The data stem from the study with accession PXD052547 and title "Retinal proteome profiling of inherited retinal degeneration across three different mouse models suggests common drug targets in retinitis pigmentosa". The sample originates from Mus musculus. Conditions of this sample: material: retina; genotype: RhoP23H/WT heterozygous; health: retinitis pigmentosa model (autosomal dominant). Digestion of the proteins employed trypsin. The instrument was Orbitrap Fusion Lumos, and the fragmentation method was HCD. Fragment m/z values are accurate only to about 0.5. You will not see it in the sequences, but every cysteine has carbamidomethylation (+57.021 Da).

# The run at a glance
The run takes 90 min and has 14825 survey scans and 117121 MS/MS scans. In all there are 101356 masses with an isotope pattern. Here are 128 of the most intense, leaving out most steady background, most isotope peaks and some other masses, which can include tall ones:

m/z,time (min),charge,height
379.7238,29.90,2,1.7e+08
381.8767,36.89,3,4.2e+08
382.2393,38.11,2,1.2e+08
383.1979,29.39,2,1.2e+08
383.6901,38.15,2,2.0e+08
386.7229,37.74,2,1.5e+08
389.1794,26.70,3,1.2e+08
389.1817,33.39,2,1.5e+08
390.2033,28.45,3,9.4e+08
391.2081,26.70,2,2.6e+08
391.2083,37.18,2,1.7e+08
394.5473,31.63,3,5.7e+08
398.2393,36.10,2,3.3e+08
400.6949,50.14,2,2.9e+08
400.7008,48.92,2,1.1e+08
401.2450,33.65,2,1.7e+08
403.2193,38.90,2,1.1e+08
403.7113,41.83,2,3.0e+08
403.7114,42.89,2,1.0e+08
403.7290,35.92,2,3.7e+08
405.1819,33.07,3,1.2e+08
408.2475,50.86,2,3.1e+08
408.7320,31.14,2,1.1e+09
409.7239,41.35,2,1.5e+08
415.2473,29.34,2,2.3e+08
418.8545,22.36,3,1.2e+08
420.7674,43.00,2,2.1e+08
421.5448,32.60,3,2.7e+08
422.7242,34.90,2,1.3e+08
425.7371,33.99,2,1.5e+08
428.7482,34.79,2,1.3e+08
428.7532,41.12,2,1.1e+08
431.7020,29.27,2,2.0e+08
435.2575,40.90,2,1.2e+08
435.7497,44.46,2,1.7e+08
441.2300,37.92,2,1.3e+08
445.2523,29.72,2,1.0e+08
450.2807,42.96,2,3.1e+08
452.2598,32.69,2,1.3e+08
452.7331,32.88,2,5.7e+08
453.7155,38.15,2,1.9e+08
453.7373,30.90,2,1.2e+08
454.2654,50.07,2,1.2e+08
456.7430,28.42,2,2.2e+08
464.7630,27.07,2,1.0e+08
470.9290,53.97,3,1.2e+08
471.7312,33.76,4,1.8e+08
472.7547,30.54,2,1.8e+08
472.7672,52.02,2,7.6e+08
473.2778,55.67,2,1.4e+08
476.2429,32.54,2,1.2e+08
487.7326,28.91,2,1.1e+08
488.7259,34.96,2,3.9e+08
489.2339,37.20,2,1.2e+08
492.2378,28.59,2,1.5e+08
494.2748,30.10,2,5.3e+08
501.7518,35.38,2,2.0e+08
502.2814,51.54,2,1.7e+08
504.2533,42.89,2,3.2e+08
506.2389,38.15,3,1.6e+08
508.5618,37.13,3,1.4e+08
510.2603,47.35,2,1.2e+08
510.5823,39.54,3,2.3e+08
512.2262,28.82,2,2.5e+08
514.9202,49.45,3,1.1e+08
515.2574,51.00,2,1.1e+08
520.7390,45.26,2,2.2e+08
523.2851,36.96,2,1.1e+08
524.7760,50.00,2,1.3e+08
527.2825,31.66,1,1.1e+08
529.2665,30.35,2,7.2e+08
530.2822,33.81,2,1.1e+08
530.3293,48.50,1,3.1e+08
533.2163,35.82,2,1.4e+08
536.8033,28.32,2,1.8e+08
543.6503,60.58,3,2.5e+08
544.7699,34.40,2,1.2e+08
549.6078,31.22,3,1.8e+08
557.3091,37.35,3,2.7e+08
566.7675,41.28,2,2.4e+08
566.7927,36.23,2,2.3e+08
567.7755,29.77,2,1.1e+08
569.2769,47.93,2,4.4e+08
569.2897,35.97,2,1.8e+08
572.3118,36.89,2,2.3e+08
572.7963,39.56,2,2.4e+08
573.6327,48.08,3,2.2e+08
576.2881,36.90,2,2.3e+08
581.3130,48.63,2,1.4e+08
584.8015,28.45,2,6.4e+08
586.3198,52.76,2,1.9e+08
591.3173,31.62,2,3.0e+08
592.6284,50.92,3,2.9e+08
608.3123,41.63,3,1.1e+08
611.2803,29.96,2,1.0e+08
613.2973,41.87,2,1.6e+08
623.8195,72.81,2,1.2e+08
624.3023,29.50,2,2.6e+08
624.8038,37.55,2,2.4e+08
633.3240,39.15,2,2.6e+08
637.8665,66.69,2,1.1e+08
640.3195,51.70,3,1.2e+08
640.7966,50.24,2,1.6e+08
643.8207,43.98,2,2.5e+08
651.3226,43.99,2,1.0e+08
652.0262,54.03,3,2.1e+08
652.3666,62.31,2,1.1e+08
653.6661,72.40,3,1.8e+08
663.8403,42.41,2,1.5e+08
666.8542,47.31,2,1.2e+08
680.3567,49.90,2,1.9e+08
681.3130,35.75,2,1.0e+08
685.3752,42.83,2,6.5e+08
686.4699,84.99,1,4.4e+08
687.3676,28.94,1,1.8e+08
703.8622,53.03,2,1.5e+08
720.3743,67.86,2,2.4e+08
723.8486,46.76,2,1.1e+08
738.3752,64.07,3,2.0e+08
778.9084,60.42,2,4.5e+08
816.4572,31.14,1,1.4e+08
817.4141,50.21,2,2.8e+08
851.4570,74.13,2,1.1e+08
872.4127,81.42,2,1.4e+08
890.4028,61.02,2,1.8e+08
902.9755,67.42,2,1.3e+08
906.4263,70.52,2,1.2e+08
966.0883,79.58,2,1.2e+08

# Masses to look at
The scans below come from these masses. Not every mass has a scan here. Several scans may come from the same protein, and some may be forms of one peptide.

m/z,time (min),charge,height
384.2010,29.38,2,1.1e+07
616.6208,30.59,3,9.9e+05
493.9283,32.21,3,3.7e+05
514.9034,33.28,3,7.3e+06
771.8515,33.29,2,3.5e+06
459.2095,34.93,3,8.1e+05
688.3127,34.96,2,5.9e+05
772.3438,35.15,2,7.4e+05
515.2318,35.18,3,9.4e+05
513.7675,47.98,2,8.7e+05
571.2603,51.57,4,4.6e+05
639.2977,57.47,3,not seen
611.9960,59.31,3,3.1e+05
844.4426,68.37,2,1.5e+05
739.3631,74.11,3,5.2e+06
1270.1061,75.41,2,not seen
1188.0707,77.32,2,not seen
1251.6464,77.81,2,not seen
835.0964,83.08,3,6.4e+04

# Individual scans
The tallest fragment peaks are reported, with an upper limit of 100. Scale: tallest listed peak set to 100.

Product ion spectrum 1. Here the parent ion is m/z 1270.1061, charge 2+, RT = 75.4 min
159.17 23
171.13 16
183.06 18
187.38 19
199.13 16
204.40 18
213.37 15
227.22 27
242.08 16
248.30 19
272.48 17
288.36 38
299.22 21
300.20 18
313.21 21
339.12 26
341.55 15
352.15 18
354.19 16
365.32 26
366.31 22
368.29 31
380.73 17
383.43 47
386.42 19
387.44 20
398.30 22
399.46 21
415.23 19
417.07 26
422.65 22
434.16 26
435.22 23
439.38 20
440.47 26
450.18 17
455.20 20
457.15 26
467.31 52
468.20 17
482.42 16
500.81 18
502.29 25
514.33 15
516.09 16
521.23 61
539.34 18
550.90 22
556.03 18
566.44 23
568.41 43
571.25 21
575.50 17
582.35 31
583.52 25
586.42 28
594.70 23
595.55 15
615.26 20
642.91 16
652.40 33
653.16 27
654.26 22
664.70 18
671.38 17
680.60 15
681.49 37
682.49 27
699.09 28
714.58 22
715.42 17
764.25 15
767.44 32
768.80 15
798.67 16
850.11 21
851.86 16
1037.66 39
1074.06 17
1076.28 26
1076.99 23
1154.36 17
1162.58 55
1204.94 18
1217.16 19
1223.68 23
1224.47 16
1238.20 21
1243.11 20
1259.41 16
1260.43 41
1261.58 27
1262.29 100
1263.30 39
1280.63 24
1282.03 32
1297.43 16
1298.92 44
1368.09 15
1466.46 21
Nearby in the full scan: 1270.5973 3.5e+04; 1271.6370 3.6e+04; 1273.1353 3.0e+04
Labelled peaks: 521.23 y4, 467.31 b5-H2O, 568.41 b6-H2O, 681.49 b7-H2O, 652.40 y5, 368.29 b4-H2O, 586.42 b6, 434.16 y3, 1280.63 y11, 1223.68 y10, 159.17 immonium W, 299.22 b3, 248.30 y2, 386.42 b4, 671.38 a7, 798.67 b8, 171.13 b2
Peptide call: LGQSVTLVCDADGFPEPTMSWTK, probability 0.90
From: Neural cell adhesion molecule 1 (Ncam1, P13595)

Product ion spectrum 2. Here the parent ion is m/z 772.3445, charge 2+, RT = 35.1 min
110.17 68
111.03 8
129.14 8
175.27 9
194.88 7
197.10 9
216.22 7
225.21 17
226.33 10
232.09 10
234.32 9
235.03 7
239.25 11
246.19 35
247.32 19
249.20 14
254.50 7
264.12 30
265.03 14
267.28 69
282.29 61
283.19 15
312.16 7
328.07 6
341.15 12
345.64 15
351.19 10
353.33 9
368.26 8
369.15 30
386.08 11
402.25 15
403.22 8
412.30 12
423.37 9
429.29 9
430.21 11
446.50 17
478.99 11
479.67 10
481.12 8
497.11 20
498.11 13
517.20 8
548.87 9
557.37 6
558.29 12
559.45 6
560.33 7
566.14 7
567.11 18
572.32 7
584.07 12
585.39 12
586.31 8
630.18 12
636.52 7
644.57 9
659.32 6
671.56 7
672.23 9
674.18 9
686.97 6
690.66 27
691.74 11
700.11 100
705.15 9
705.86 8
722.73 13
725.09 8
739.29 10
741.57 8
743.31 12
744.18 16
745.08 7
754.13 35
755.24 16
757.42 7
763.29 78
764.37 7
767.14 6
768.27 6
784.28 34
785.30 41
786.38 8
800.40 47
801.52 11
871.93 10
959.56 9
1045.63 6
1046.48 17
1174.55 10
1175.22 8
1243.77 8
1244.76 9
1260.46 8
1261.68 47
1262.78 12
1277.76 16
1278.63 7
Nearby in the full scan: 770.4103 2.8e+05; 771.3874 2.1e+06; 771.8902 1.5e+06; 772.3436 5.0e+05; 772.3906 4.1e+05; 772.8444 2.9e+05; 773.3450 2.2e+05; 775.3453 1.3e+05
Labelled peaks: 763.29 precursor-H2O^2, 267.28 b2, 800.40 y7, 784.28 b7-NH3, 1277.76 y11, 744.18 b6, 402.25 y3 or a3, 249.20 b2-H2O, 743.31 y6, 558.29 b4, 412.30 b3-H2O, 239.25 a2, 801.52 y7 M+1, 430.21 b3, 175.27 y1, 517.20 y4, 1278.63 y11 M+1, 745.08 b6 M+1, 559.45 b4 M+1
Peptide call: HEYQAN[Deamidated]GPEDLNR, probability 0.90 / HEYQ[Deamidated]ANGPEDLNR, probability 0.05
The site of the modification is ambiguous.
From: Destrin (Dstn, Q9R0P5)

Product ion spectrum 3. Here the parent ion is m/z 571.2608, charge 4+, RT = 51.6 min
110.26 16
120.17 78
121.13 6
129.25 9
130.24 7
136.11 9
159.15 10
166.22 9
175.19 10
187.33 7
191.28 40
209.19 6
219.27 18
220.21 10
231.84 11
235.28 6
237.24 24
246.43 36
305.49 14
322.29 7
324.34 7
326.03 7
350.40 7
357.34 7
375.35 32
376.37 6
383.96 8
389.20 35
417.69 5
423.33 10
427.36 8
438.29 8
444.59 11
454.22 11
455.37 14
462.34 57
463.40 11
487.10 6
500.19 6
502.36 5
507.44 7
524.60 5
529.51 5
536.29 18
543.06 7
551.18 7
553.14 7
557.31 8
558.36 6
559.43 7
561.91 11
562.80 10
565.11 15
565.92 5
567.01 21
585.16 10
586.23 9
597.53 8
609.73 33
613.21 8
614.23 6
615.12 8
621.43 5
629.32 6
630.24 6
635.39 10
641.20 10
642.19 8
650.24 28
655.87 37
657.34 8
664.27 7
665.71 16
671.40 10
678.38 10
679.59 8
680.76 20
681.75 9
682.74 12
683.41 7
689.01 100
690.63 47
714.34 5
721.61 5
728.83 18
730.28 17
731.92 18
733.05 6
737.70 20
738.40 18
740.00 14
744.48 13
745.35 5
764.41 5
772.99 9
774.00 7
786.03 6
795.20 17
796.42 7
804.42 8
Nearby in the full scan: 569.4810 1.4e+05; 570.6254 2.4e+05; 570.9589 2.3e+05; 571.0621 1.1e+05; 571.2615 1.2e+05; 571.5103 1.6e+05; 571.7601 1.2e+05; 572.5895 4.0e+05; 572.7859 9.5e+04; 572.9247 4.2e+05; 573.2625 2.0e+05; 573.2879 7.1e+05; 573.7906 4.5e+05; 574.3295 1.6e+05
Labelled peaks: 120.17 immonium F, 690.63 y6, 737.70 b6, 665.71 y13^2, 744.48 y15^2, 175.19 y1, 772.99 y16^2, 136.11 immonium Y
Peptide call: DYRQSSGASSSSFSSGRASNSR with an M+1 precursor, probability 0.55
From: Putative ATP-dependent RNA helicase Pl10 (D1Pas1, P16381), if the peptide is right

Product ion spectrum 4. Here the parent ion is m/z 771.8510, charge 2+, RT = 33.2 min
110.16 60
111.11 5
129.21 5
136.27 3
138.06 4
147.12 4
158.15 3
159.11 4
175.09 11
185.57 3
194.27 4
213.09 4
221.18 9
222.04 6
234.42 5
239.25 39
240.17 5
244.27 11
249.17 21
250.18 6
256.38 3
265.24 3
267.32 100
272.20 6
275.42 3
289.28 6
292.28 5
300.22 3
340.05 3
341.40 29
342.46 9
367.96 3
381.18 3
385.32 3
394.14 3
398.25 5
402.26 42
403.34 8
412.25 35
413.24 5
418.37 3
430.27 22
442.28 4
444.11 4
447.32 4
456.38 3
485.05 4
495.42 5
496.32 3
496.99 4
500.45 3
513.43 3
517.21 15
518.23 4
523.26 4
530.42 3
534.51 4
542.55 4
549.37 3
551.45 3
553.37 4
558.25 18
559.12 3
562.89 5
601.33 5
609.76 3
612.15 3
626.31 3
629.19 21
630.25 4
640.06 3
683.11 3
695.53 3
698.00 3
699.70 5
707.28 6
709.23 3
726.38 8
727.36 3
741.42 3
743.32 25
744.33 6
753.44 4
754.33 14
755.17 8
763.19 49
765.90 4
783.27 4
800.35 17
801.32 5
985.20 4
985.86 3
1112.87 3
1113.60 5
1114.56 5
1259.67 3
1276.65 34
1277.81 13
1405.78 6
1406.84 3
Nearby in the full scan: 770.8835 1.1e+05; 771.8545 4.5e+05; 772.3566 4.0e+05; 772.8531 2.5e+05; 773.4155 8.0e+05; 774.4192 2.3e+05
Compared with scan 2, this peptide measures about 0.99 Da lighter. The peaks in common include that scan's b2, b3, b4, y1 and y4.
Labelled peaks: 267.32 b2, 763.19 precursor-H2O^2, 402.26 y3 or a3, 239.25 a2, 412.25 b3-H2O, 1276.65 y11, 743.32 y6 or b6, 430.27 b3, 249.17 b2-H2O, 629.19 b5, 558.25 b4, 800.35 b7 or y7, 517.21 y4, 1277.81 y11 M+1, 175.09 y1, 272.20 y2-NH3, 289.28 y2, 1405.78 y12, 413.24 b3-H2O M+1, 601.33 a5, 630.25 b5 M+1, 518.23 y4 M+1, 385.32 y3-NH3, 1259.67 y11-NH3, 559.12 b4 M+1, 1406.84 y12 M+1, 158.15 y1-NH3, 612.15 b5-NH3
Peptide call: HEYQANGPEDLNR, probability 0.99
From: Destrin (Dstn, Q9R0P5)

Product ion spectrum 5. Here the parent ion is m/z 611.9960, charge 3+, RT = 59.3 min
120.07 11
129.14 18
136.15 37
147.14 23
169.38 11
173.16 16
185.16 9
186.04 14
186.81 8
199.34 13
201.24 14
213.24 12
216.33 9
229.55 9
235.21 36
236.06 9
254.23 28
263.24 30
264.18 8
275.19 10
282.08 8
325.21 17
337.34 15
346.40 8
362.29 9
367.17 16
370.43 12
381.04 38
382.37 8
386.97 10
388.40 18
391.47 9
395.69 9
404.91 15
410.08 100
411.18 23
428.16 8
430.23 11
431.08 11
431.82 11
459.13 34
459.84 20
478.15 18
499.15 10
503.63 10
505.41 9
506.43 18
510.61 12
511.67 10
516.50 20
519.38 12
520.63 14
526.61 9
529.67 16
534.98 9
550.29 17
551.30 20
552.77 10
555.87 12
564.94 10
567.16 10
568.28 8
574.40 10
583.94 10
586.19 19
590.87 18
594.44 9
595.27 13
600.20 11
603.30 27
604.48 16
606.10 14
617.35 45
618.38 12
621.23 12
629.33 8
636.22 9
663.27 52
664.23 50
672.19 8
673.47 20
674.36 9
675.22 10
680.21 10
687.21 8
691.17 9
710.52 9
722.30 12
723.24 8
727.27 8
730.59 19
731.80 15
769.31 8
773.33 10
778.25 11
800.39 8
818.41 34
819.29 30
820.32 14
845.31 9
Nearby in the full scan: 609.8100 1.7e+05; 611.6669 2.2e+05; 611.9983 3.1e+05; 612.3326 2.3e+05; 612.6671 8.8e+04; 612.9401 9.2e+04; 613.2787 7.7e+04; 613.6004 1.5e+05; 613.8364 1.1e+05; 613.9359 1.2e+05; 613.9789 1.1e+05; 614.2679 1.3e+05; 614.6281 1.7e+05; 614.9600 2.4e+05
Labelled peaks: 617.35 y5, 136.15 immonium Y, 235.21 a2, 263.24 b2, 147.14 y1, 516.50 y4, 730.59 y6, 388.40 y3, 618.38 y5 M+1, 275.19 y2, 362.29 b3
Peptide call: VYVGNASVAQDITQLQK, probability 0.90
From: Dual specificity protein phosphatase 3 (Dusp3, Q9D7X3)

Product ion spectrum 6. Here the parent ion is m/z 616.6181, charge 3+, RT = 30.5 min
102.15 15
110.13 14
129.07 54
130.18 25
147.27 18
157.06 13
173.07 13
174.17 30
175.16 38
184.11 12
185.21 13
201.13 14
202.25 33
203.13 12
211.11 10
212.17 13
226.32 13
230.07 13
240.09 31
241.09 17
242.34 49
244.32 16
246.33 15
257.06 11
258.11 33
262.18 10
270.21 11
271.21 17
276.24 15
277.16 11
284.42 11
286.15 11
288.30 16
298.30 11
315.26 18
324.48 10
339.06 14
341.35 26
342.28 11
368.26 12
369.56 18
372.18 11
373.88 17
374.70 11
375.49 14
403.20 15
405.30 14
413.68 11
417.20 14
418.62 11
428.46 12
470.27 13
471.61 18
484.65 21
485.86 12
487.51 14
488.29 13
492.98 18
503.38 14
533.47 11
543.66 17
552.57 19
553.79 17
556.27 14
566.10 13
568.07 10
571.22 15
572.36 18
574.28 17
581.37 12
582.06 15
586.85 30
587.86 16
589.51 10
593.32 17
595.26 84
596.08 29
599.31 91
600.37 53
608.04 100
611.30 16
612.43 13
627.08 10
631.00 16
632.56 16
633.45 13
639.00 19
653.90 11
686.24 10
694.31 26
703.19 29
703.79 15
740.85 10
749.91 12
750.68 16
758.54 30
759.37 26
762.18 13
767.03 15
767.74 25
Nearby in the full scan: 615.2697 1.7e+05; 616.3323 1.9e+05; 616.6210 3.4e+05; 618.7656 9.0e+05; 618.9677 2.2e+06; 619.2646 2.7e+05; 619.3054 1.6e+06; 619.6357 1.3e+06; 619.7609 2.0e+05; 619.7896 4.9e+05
Labelled peaks: 608.04 b10^2, 599.31 b10-H2O^2, 129.07 y1-H2O, 202.25 b2, 174.17 a2, 572.36 b5, 315.26 b3, 574.28 y9^2, 767.03 y12^2, 503.38 y4
Peptide call: NSLQEQQEEEEEARK with an M+1 precursor, probability 0.60 / NSLQEQ[Deamidated]QEEEEEARK, probability 0.15 / N[Deamidated]SLQEQQEEEEEARK, probability 0.05 / NSLQ[Deamidated]EQQEEEEEARK, probability 0.05
From: Myosin-10 (Myh10, Q61879)

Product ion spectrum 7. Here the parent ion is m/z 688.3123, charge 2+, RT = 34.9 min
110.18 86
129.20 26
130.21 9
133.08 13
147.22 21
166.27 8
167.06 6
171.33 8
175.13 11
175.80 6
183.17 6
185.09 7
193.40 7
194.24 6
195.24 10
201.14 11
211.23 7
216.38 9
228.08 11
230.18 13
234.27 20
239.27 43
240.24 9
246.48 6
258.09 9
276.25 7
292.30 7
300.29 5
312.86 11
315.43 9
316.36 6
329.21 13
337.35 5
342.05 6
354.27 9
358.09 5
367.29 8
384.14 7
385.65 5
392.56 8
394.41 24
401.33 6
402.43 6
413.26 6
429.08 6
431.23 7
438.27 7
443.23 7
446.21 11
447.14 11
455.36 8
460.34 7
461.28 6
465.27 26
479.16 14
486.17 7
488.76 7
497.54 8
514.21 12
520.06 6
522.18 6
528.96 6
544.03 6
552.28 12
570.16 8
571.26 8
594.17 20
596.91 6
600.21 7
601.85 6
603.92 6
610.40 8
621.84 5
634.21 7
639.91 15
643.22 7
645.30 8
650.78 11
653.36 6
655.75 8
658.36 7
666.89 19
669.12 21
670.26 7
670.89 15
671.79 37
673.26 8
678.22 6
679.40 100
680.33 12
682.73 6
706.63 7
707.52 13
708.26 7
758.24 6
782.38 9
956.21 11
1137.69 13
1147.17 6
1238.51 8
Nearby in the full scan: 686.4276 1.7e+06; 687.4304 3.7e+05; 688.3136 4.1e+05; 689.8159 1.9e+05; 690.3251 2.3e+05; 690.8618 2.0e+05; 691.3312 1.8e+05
Labelled peaks: 679.40 precursor-H2O^2, 239.27 b2, 465.27 y4, 129.20 y1-H2O, 394.41 y3, 147.22 y1, 234.27 y2, 594.17 y5, 707.52 y6, 1137.69 y10, 552.28 b5-H2O, 354.27 b3, 782.38 b7, 455.36 b4, 211.23 a2
Peptide call: HTDTDVLEACSK, probability 0.99
From: Cohesin subunit SA-2 (Stag2, O35638)

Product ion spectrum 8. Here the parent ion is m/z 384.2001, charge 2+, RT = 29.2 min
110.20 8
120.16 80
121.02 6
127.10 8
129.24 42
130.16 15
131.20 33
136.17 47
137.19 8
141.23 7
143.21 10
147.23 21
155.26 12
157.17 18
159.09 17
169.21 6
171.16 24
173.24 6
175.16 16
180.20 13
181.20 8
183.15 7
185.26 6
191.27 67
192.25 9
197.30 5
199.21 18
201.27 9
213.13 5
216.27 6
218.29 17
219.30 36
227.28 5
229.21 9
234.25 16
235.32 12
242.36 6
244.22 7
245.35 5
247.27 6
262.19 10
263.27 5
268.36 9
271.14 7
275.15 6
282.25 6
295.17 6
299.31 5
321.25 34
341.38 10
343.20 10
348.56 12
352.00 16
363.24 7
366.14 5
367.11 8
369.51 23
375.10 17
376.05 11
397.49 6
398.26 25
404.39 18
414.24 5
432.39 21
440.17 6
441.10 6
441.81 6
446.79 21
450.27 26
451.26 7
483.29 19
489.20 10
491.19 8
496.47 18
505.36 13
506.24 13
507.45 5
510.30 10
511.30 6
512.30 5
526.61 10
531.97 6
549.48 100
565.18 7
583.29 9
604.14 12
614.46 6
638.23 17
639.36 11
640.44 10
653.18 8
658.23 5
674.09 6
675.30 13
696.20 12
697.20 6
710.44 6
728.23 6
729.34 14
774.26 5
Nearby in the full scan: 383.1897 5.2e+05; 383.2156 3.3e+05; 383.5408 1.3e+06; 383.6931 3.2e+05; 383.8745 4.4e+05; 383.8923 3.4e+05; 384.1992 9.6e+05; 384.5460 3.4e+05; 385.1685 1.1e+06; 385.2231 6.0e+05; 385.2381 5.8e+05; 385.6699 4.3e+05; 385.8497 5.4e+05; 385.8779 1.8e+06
Labelled peaks: 549.48 y5, 120.16 immonium F, 191.27 a2, 129.24 y1-H2O, 219.30 b2, 321.25 y3, 450.27 y4, 147.23 y1, 234.25 y2, 201.27 b2-H2O, 451.26 y4 M+1, 216.27 y2-H2O
Peptide call: AFVESSK, probability 0.90
From: Transcriptional repressor protein YY1 (Yy1, Q00899) (or a close relative)

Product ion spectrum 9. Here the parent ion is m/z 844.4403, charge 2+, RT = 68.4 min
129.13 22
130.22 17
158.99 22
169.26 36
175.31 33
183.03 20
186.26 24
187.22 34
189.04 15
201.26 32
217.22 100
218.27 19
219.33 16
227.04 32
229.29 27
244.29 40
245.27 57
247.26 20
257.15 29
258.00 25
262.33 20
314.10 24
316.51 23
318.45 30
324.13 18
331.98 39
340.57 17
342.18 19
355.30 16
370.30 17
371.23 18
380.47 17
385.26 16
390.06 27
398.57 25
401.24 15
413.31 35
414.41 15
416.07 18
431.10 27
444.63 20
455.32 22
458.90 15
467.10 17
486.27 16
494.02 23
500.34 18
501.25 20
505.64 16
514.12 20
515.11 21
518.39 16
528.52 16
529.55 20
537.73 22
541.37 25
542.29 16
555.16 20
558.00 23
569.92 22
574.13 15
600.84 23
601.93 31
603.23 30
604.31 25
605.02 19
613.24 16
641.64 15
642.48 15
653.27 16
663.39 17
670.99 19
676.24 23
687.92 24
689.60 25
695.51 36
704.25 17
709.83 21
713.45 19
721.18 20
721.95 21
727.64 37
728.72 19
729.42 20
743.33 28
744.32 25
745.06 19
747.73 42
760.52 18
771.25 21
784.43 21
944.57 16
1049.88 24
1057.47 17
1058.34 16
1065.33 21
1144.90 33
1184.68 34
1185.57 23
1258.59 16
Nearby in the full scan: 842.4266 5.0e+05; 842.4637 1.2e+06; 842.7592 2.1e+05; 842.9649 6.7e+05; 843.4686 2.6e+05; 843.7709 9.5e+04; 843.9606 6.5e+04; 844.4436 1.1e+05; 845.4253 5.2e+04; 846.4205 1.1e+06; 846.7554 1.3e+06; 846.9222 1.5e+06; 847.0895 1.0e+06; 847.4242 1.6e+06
Labelled peaks: 217.22 a2, 245.27 b2, 244.29 y2, 331.98 b3, 727.64 y7, 413.31 b4-H2O, 1144.90 y11, 129.13 y1-H2O, 784.43 y8, 501.25 y5, 529.55 y10^2, 728.72 y7 M+1, 1057.47 y10, 944.57 y9
Peptide call: LMSVLSLCGPESGLPK, probability 0.99
From: FRY like transcription coactivator (Fryl, F8VQ05)

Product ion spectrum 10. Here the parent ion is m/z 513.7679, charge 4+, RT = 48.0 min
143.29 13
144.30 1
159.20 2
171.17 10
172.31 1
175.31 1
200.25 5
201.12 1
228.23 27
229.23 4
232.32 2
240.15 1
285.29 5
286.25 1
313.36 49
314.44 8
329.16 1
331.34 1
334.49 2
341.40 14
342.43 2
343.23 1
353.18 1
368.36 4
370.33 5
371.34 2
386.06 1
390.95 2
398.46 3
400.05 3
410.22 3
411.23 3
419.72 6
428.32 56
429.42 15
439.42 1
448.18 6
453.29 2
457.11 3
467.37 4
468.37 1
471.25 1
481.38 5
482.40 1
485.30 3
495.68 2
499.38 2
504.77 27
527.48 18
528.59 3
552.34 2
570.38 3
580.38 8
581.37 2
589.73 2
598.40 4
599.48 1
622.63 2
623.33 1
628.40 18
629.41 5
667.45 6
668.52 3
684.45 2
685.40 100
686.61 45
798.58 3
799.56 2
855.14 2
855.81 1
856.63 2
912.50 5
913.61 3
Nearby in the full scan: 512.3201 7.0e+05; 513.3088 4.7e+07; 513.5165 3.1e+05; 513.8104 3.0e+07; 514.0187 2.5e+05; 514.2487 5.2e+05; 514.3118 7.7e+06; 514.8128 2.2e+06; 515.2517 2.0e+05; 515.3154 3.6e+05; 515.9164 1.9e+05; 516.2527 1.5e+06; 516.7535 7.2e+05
Labelled peaks: 228.23 b5^2, 527.48 b12^2, 143.29 b3^2, 912.50 b10, 285.29 b3, 913.61 b10 M+1
Peptide call: GRAGLGEEAAAALSIPEDAPR with an M+1 precursor, probability 0.95
From: Receptor-type tyrosine-protein phosphatase S (Ptprs, B0V2N1)

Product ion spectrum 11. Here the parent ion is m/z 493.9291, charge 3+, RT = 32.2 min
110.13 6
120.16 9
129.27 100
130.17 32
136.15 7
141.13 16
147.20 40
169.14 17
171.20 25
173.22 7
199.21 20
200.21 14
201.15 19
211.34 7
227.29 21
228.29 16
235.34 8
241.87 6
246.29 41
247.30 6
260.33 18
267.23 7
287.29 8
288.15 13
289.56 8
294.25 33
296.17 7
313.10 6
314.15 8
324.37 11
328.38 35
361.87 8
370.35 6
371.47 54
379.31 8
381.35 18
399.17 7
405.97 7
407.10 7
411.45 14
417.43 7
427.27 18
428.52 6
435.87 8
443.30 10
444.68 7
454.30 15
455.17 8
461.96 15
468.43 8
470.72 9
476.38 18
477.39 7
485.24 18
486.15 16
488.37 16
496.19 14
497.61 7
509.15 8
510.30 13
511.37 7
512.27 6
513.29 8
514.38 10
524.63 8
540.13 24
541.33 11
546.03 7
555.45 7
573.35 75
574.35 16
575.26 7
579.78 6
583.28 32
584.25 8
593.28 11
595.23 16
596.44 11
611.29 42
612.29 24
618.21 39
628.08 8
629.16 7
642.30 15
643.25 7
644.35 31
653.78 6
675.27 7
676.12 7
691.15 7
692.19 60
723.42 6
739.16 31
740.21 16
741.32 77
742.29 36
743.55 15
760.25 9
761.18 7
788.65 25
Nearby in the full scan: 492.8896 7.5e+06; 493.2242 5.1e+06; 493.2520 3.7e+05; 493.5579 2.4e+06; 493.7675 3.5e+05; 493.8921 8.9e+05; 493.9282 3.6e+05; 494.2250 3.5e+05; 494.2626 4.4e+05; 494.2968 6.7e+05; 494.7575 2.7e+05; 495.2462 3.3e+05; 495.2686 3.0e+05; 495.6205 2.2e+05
Labelled peaks: 129.27 y1-H2O, 741.32 y7, 573.35 y5, 692.19 y13^2, 371.47 y7^2, 611.29 b6, 246.29 y2, 147.20 y1, 618.21 b12^2, 742.29 y7 M+1, 644.35 y6, 540.13 b5, 476.38 y4, 574.35 y5 M+1, 454.30 b9^2, 593.28 b6-H2O, 324.37 b3, 470.72 y9^2, 477.39 y4 M+1, 296.17 a3, 370.35 b7^2
Peptide call: PPESEAKPAPTEVK, probability 0.99
From: Neural cell adhesion molecule 1 (Ncam1, P13595)

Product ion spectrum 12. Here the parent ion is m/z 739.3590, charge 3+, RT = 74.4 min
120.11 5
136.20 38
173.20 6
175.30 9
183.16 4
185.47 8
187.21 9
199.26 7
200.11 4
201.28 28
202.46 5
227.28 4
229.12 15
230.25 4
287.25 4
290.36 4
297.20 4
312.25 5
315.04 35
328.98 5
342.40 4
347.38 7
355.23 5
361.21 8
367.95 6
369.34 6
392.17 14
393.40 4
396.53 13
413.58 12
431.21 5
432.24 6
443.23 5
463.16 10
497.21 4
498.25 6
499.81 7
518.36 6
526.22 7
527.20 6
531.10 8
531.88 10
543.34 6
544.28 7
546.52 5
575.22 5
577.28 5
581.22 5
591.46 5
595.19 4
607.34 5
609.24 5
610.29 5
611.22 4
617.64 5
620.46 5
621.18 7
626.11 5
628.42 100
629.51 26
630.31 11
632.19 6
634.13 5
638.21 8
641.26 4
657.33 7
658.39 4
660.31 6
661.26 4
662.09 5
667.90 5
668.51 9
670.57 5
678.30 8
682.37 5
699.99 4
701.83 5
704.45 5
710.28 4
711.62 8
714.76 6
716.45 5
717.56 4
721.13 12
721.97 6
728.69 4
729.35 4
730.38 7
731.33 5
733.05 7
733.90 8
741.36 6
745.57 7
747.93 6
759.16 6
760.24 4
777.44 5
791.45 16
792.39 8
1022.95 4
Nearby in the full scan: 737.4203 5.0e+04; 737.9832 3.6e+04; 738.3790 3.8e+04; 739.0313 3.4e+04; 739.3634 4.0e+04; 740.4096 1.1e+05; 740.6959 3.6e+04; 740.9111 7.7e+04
Labelled peaks: 628.42 y6, 136.20 immonium Y, 315.04 y6^2, 629.51 y6 M+1, 791.45 y7, 229.12 b2, 392.17 b3, 396.53 y7^2, 463.16 b4, 175.30 y1, 792.39 y7 M+1, 678.30 b6, 361.21 y3, 660.31 b6-H2O, 777.44 b7, 577.28 b5, 610.29 y6-H2O
Peptide call: DLYANTVLSGGTTMYPGIADR with an M+1 precursor, probability 0.80
From: Actin, cytoplasmic 2 (Actg1, P63260) (or a close relative), if the peptide is right

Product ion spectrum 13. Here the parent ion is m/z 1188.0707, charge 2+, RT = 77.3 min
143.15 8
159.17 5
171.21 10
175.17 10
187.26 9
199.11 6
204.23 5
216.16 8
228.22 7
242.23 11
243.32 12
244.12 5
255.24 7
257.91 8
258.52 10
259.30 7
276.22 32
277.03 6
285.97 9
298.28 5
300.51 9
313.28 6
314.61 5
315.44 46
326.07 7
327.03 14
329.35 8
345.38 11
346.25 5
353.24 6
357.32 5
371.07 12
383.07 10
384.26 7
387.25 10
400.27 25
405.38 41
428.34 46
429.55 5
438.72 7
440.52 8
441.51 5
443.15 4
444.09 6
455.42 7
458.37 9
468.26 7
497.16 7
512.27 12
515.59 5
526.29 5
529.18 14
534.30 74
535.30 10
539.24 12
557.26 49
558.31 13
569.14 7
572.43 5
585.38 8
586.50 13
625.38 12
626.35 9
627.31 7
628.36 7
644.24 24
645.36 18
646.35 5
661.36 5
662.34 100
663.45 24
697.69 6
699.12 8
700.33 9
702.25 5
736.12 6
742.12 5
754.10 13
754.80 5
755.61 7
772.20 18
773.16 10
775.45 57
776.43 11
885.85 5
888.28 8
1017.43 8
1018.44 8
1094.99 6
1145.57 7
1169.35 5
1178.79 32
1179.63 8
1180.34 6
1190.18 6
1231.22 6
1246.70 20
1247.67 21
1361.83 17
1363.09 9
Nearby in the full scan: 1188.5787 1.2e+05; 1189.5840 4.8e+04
Labelled peaks: 662.34 y5, 534.30 y4, 775.45 y6, 557.26 b6, 428.34 b5, 315.44 b4, 405.38 y3, 276.22 y2, 1178.79 precursor-H2O^2, 400.27 a5, 663.45 y5 M+1, 644.24 b7, 1246.70 y10, 772.20 b8, 1361.83 y11, 529.18 a6, 558.31 b6 M+1, 539.24 b6-H2O, 776.43 y6 M+1, 773.16 b8 M+1, 535.30 y4 M+1, 387.25 y3-H2O, 175.17 y1, 187.26 b2, 1017.43 y8, 1145.57 y9, 159.17 a2
Peptide call: DAAGLESQLQDTQELLQEETR with an M+1 precursor, probability 0.80 / DAAGLESQLQ[Deamidated]DTQELLQEETR, probability 0.10
A deamidated peptide is hard to tell from a heavier isotope of the unmodified one.
From: Myosin-10 (Myh10, Q61879)

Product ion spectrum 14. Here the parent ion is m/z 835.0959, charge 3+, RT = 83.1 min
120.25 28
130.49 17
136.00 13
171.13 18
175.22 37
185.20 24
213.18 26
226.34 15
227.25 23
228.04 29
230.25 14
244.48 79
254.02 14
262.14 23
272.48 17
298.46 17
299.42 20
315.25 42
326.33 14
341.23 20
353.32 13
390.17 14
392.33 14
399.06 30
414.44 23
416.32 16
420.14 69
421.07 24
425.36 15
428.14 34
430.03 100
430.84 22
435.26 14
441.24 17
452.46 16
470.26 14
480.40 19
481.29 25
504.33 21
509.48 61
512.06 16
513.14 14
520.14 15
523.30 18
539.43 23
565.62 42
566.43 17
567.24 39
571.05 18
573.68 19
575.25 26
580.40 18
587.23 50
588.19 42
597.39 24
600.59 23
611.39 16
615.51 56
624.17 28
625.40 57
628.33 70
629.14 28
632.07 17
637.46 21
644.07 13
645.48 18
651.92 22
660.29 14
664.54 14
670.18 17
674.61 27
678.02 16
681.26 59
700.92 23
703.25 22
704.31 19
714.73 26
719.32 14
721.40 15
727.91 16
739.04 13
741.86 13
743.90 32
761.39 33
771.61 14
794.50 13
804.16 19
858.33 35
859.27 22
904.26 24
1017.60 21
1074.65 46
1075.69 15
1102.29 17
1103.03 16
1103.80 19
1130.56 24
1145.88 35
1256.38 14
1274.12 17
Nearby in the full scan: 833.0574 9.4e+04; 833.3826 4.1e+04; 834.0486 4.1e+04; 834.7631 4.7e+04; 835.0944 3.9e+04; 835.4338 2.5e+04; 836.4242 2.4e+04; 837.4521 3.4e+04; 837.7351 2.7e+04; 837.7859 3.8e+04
Labelled peaks: 430.03 y8^2, 628.33 b6, 615.51 b11^2, 587.23 y5, 1074.65 y10, 175.22 y1, 858.33 y8, 428.14 b4, 761.39 y7, 120.25 immonium F, 629.14 b6 M+1, 1130.56 b10, 859.27 y8 M+1, 637.46 y12^2, 1017.60 b9, 480.40 y9^2, 171.13 b2, 1075.69 y10 M+1
Peptide call: IGQESLEFILVQADTPSSPSIDR with an M+1 precursor, probability 0.90
From: Neural cell adhesion molecule 1 (Ncam1, P13595)

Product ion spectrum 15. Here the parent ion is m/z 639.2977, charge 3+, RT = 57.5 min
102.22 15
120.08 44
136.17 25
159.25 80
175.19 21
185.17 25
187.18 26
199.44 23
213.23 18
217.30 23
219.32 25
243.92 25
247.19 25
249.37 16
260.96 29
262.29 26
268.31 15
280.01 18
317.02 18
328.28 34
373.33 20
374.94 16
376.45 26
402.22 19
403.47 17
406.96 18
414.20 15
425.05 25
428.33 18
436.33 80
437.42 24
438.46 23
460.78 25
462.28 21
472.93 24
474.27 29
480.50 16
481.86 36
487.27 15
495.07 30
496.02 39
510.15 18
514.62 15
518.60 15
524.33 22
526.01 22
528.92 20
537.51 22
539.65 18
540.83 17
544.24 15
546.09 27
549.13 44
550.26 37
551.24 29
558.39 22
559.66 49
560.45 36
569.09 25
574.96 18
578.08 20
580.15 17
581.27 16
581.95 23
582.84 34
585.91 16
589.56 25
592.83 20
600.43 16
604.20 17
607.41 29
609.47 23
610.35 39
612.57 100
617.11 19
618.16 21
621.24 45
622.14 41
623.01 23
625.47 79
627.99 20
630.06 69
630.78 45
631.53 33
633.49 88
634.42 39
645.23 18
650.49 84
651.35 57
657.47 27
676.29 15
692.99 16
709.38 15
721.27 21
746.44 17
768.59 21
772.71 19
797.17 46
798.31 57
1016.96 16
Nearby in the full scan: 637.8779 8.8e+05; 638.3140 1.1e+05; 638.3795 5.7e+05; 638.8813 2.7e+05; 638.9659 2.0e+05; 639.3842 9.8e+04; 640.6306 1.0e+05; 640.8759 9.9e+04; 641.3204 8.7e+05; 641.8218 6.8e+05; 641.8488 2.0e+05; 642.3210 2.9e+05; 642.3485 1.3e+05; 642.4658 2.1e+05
Labelled peaks: 650.49 y5, 436.33 y3, 559.66 b9^2, 797.17 y6, 549.13 y4, 120.08 immonium F, 495.07 b8^2, 136.17 immonium Y, 437.42 y3 M+1, 175.19 y1, 402.22 b3, 746.44 b6
Peptide call: TYHALCNEEFTIFNR with an M+1 precursor, probability 0.60 / TYHALCNEEFTIFN[Deamidated]R, probability 0.25
A deamidated peptide is hard to tell from a heavier isotope of the unmodified one.
From: Cohesin subunit SA-2 (Stag2, O35638)

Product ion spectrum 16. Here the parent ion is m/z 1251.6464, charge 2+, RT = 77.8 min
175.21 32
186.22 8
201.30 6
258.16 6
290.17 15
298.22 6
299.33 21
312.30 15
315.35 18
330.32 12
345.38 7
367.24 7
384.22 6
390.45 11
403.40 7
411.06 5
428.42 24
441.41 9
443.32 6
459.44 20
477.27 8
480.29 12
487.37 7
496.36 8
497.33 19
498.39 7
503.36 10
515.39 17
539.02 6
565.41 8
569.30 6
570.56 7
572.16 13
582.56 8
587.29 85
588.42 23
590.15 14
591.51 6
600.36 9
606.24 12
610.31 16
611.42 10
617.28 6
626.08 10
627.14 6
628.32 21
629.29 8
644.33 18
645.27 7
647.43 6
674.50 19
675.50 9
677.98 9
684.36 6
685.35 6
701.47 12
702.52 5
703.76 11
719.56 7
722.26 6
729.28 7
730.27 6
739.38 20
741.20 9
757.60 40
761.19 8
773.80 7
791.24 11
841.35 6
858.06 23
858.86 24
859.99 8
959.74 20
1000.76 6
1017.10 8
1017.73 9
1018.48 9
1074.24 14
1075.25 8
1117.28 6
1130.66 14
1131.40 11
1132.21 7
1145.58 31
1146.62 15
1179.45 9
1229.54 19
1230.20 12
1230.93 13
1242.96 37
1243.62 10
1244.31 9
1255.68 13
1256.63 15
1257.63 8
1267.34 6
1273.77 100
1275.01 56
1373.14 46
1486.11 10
Labelled peaks: 1273.77 y12, 587.29 y5, 1373.14 y13, 757.60 b7, 1242.96 precursor-H2O^2, 175.21 y1, 1145.58 y11, 428.42 b4, 588.42 y5 M+1, 299.33 b3, 628.32 b6, 959.74 y9, 739.38 b7-H2O, 674.50 y6, 497.33 b5-H2O, 515.39 b5, 1146.62 y11 M+1, 290.17 y2, 1256.63 y12-NH3, 1130.66 b10, 1255.68 y12-H2O, 1486.11 y14, 1017.73 b9, 675.50 y6 M+1, 600.36 a6, 629.29 b6 M+1, 1257.63 y12-NH3 M+1, 487.37 a5, 570.56 y5-NH3, 403.40 y3, 569.30 y5-H2O, 1000.76 b9-NH3
Peptide call: IGQESLEFILVQADTPSSPSIDR, probability 0.99
From: Neural cell adhesion molecule 1 (Ncam1, P13595)

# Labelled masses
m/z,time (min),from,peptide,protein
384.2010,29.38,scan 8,AFVESSK,Yy1 (or a close relative)
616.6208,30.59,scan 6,NSLQEQQEEEEEARK with an M+1 precursor (modification uncertain),Myh10
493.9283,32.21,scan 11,PPESEAKPAPTEVK,Ncam1
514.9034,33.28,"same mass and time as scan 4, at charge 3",HEYQANGPEDLNR,Dstn
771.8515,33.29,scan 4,HEYQANGPEDLNR,Dstn
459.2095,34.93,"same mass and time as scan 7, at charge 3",HTDTDVLEACSK,Stag2
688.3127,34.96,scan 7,HTDTDVLEACSK,Stag2
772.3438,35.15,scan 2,HEYQAN[Deamidated]GPEDLNR (site uncertain),Dstn
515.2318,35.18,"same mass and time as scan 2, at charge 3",HEYQAN[Deamidated]GPEDLNR (site uncertain),Dstn
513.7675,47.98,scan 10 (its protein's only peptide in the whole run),GRAGLGEEAAAALSIPEDAPR with an M+1 precursor,Ptprs (rests on one peptide)
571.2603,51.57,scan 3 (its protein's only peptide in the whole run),DYRQSSGASSSSFSSGRASNSR with an M+1 precursor (uncertain),"D1Pas1, if the peptide is right (rests on one peptide)"
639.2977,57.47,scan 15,TYHALCNEEFTIFNR with an M+1 precursor (uncertain),Stag2
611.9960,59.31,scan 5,VYVGNASVAQDITQLQK,Dusp3
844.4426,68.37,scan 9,LMSVLSLCGPESGLPK,Fryl
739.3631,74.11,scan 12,DLYANTVLSGGTTMYPGIADR with an M+1 precursor (uncertain),"Actg1 (or a close relative), if the peptide is right"
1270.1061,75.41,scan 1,LGQSVTLVCDADGFPEPTMSWTK,Ncam1
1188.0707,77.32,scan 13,DAAGLESQLQDTQELLQEETR with an M+1 precursor (uncertain),Myh10
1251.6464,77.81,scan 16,IGQESLEFILVQADTPSSPSIDR,Ncam1
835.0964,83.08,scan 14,IGQESLEFILVQADTPSSPSIDR with an M+1 precursor,Ncam1

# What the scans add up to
- Scans 1, 11, 14 and 16: 3 peptides of Neural cell adhesion molecule 1 (Ncam1, P13595). These scans cover residues 227-249, 486-508 and 1086-1099 of its 1115 residues.
- Scans 6 and 13: 2 peptides of Myosin-10 (Myh10, Q61879). These scans cover residues 1309-1329 and 1346-1360 of its 1976 residues.
- Scans 7 and 15: 2 peptides of Cohesin subunit SA-2 (Stag2, O35638). These scans cover residues 623-649 of its 1231 residues.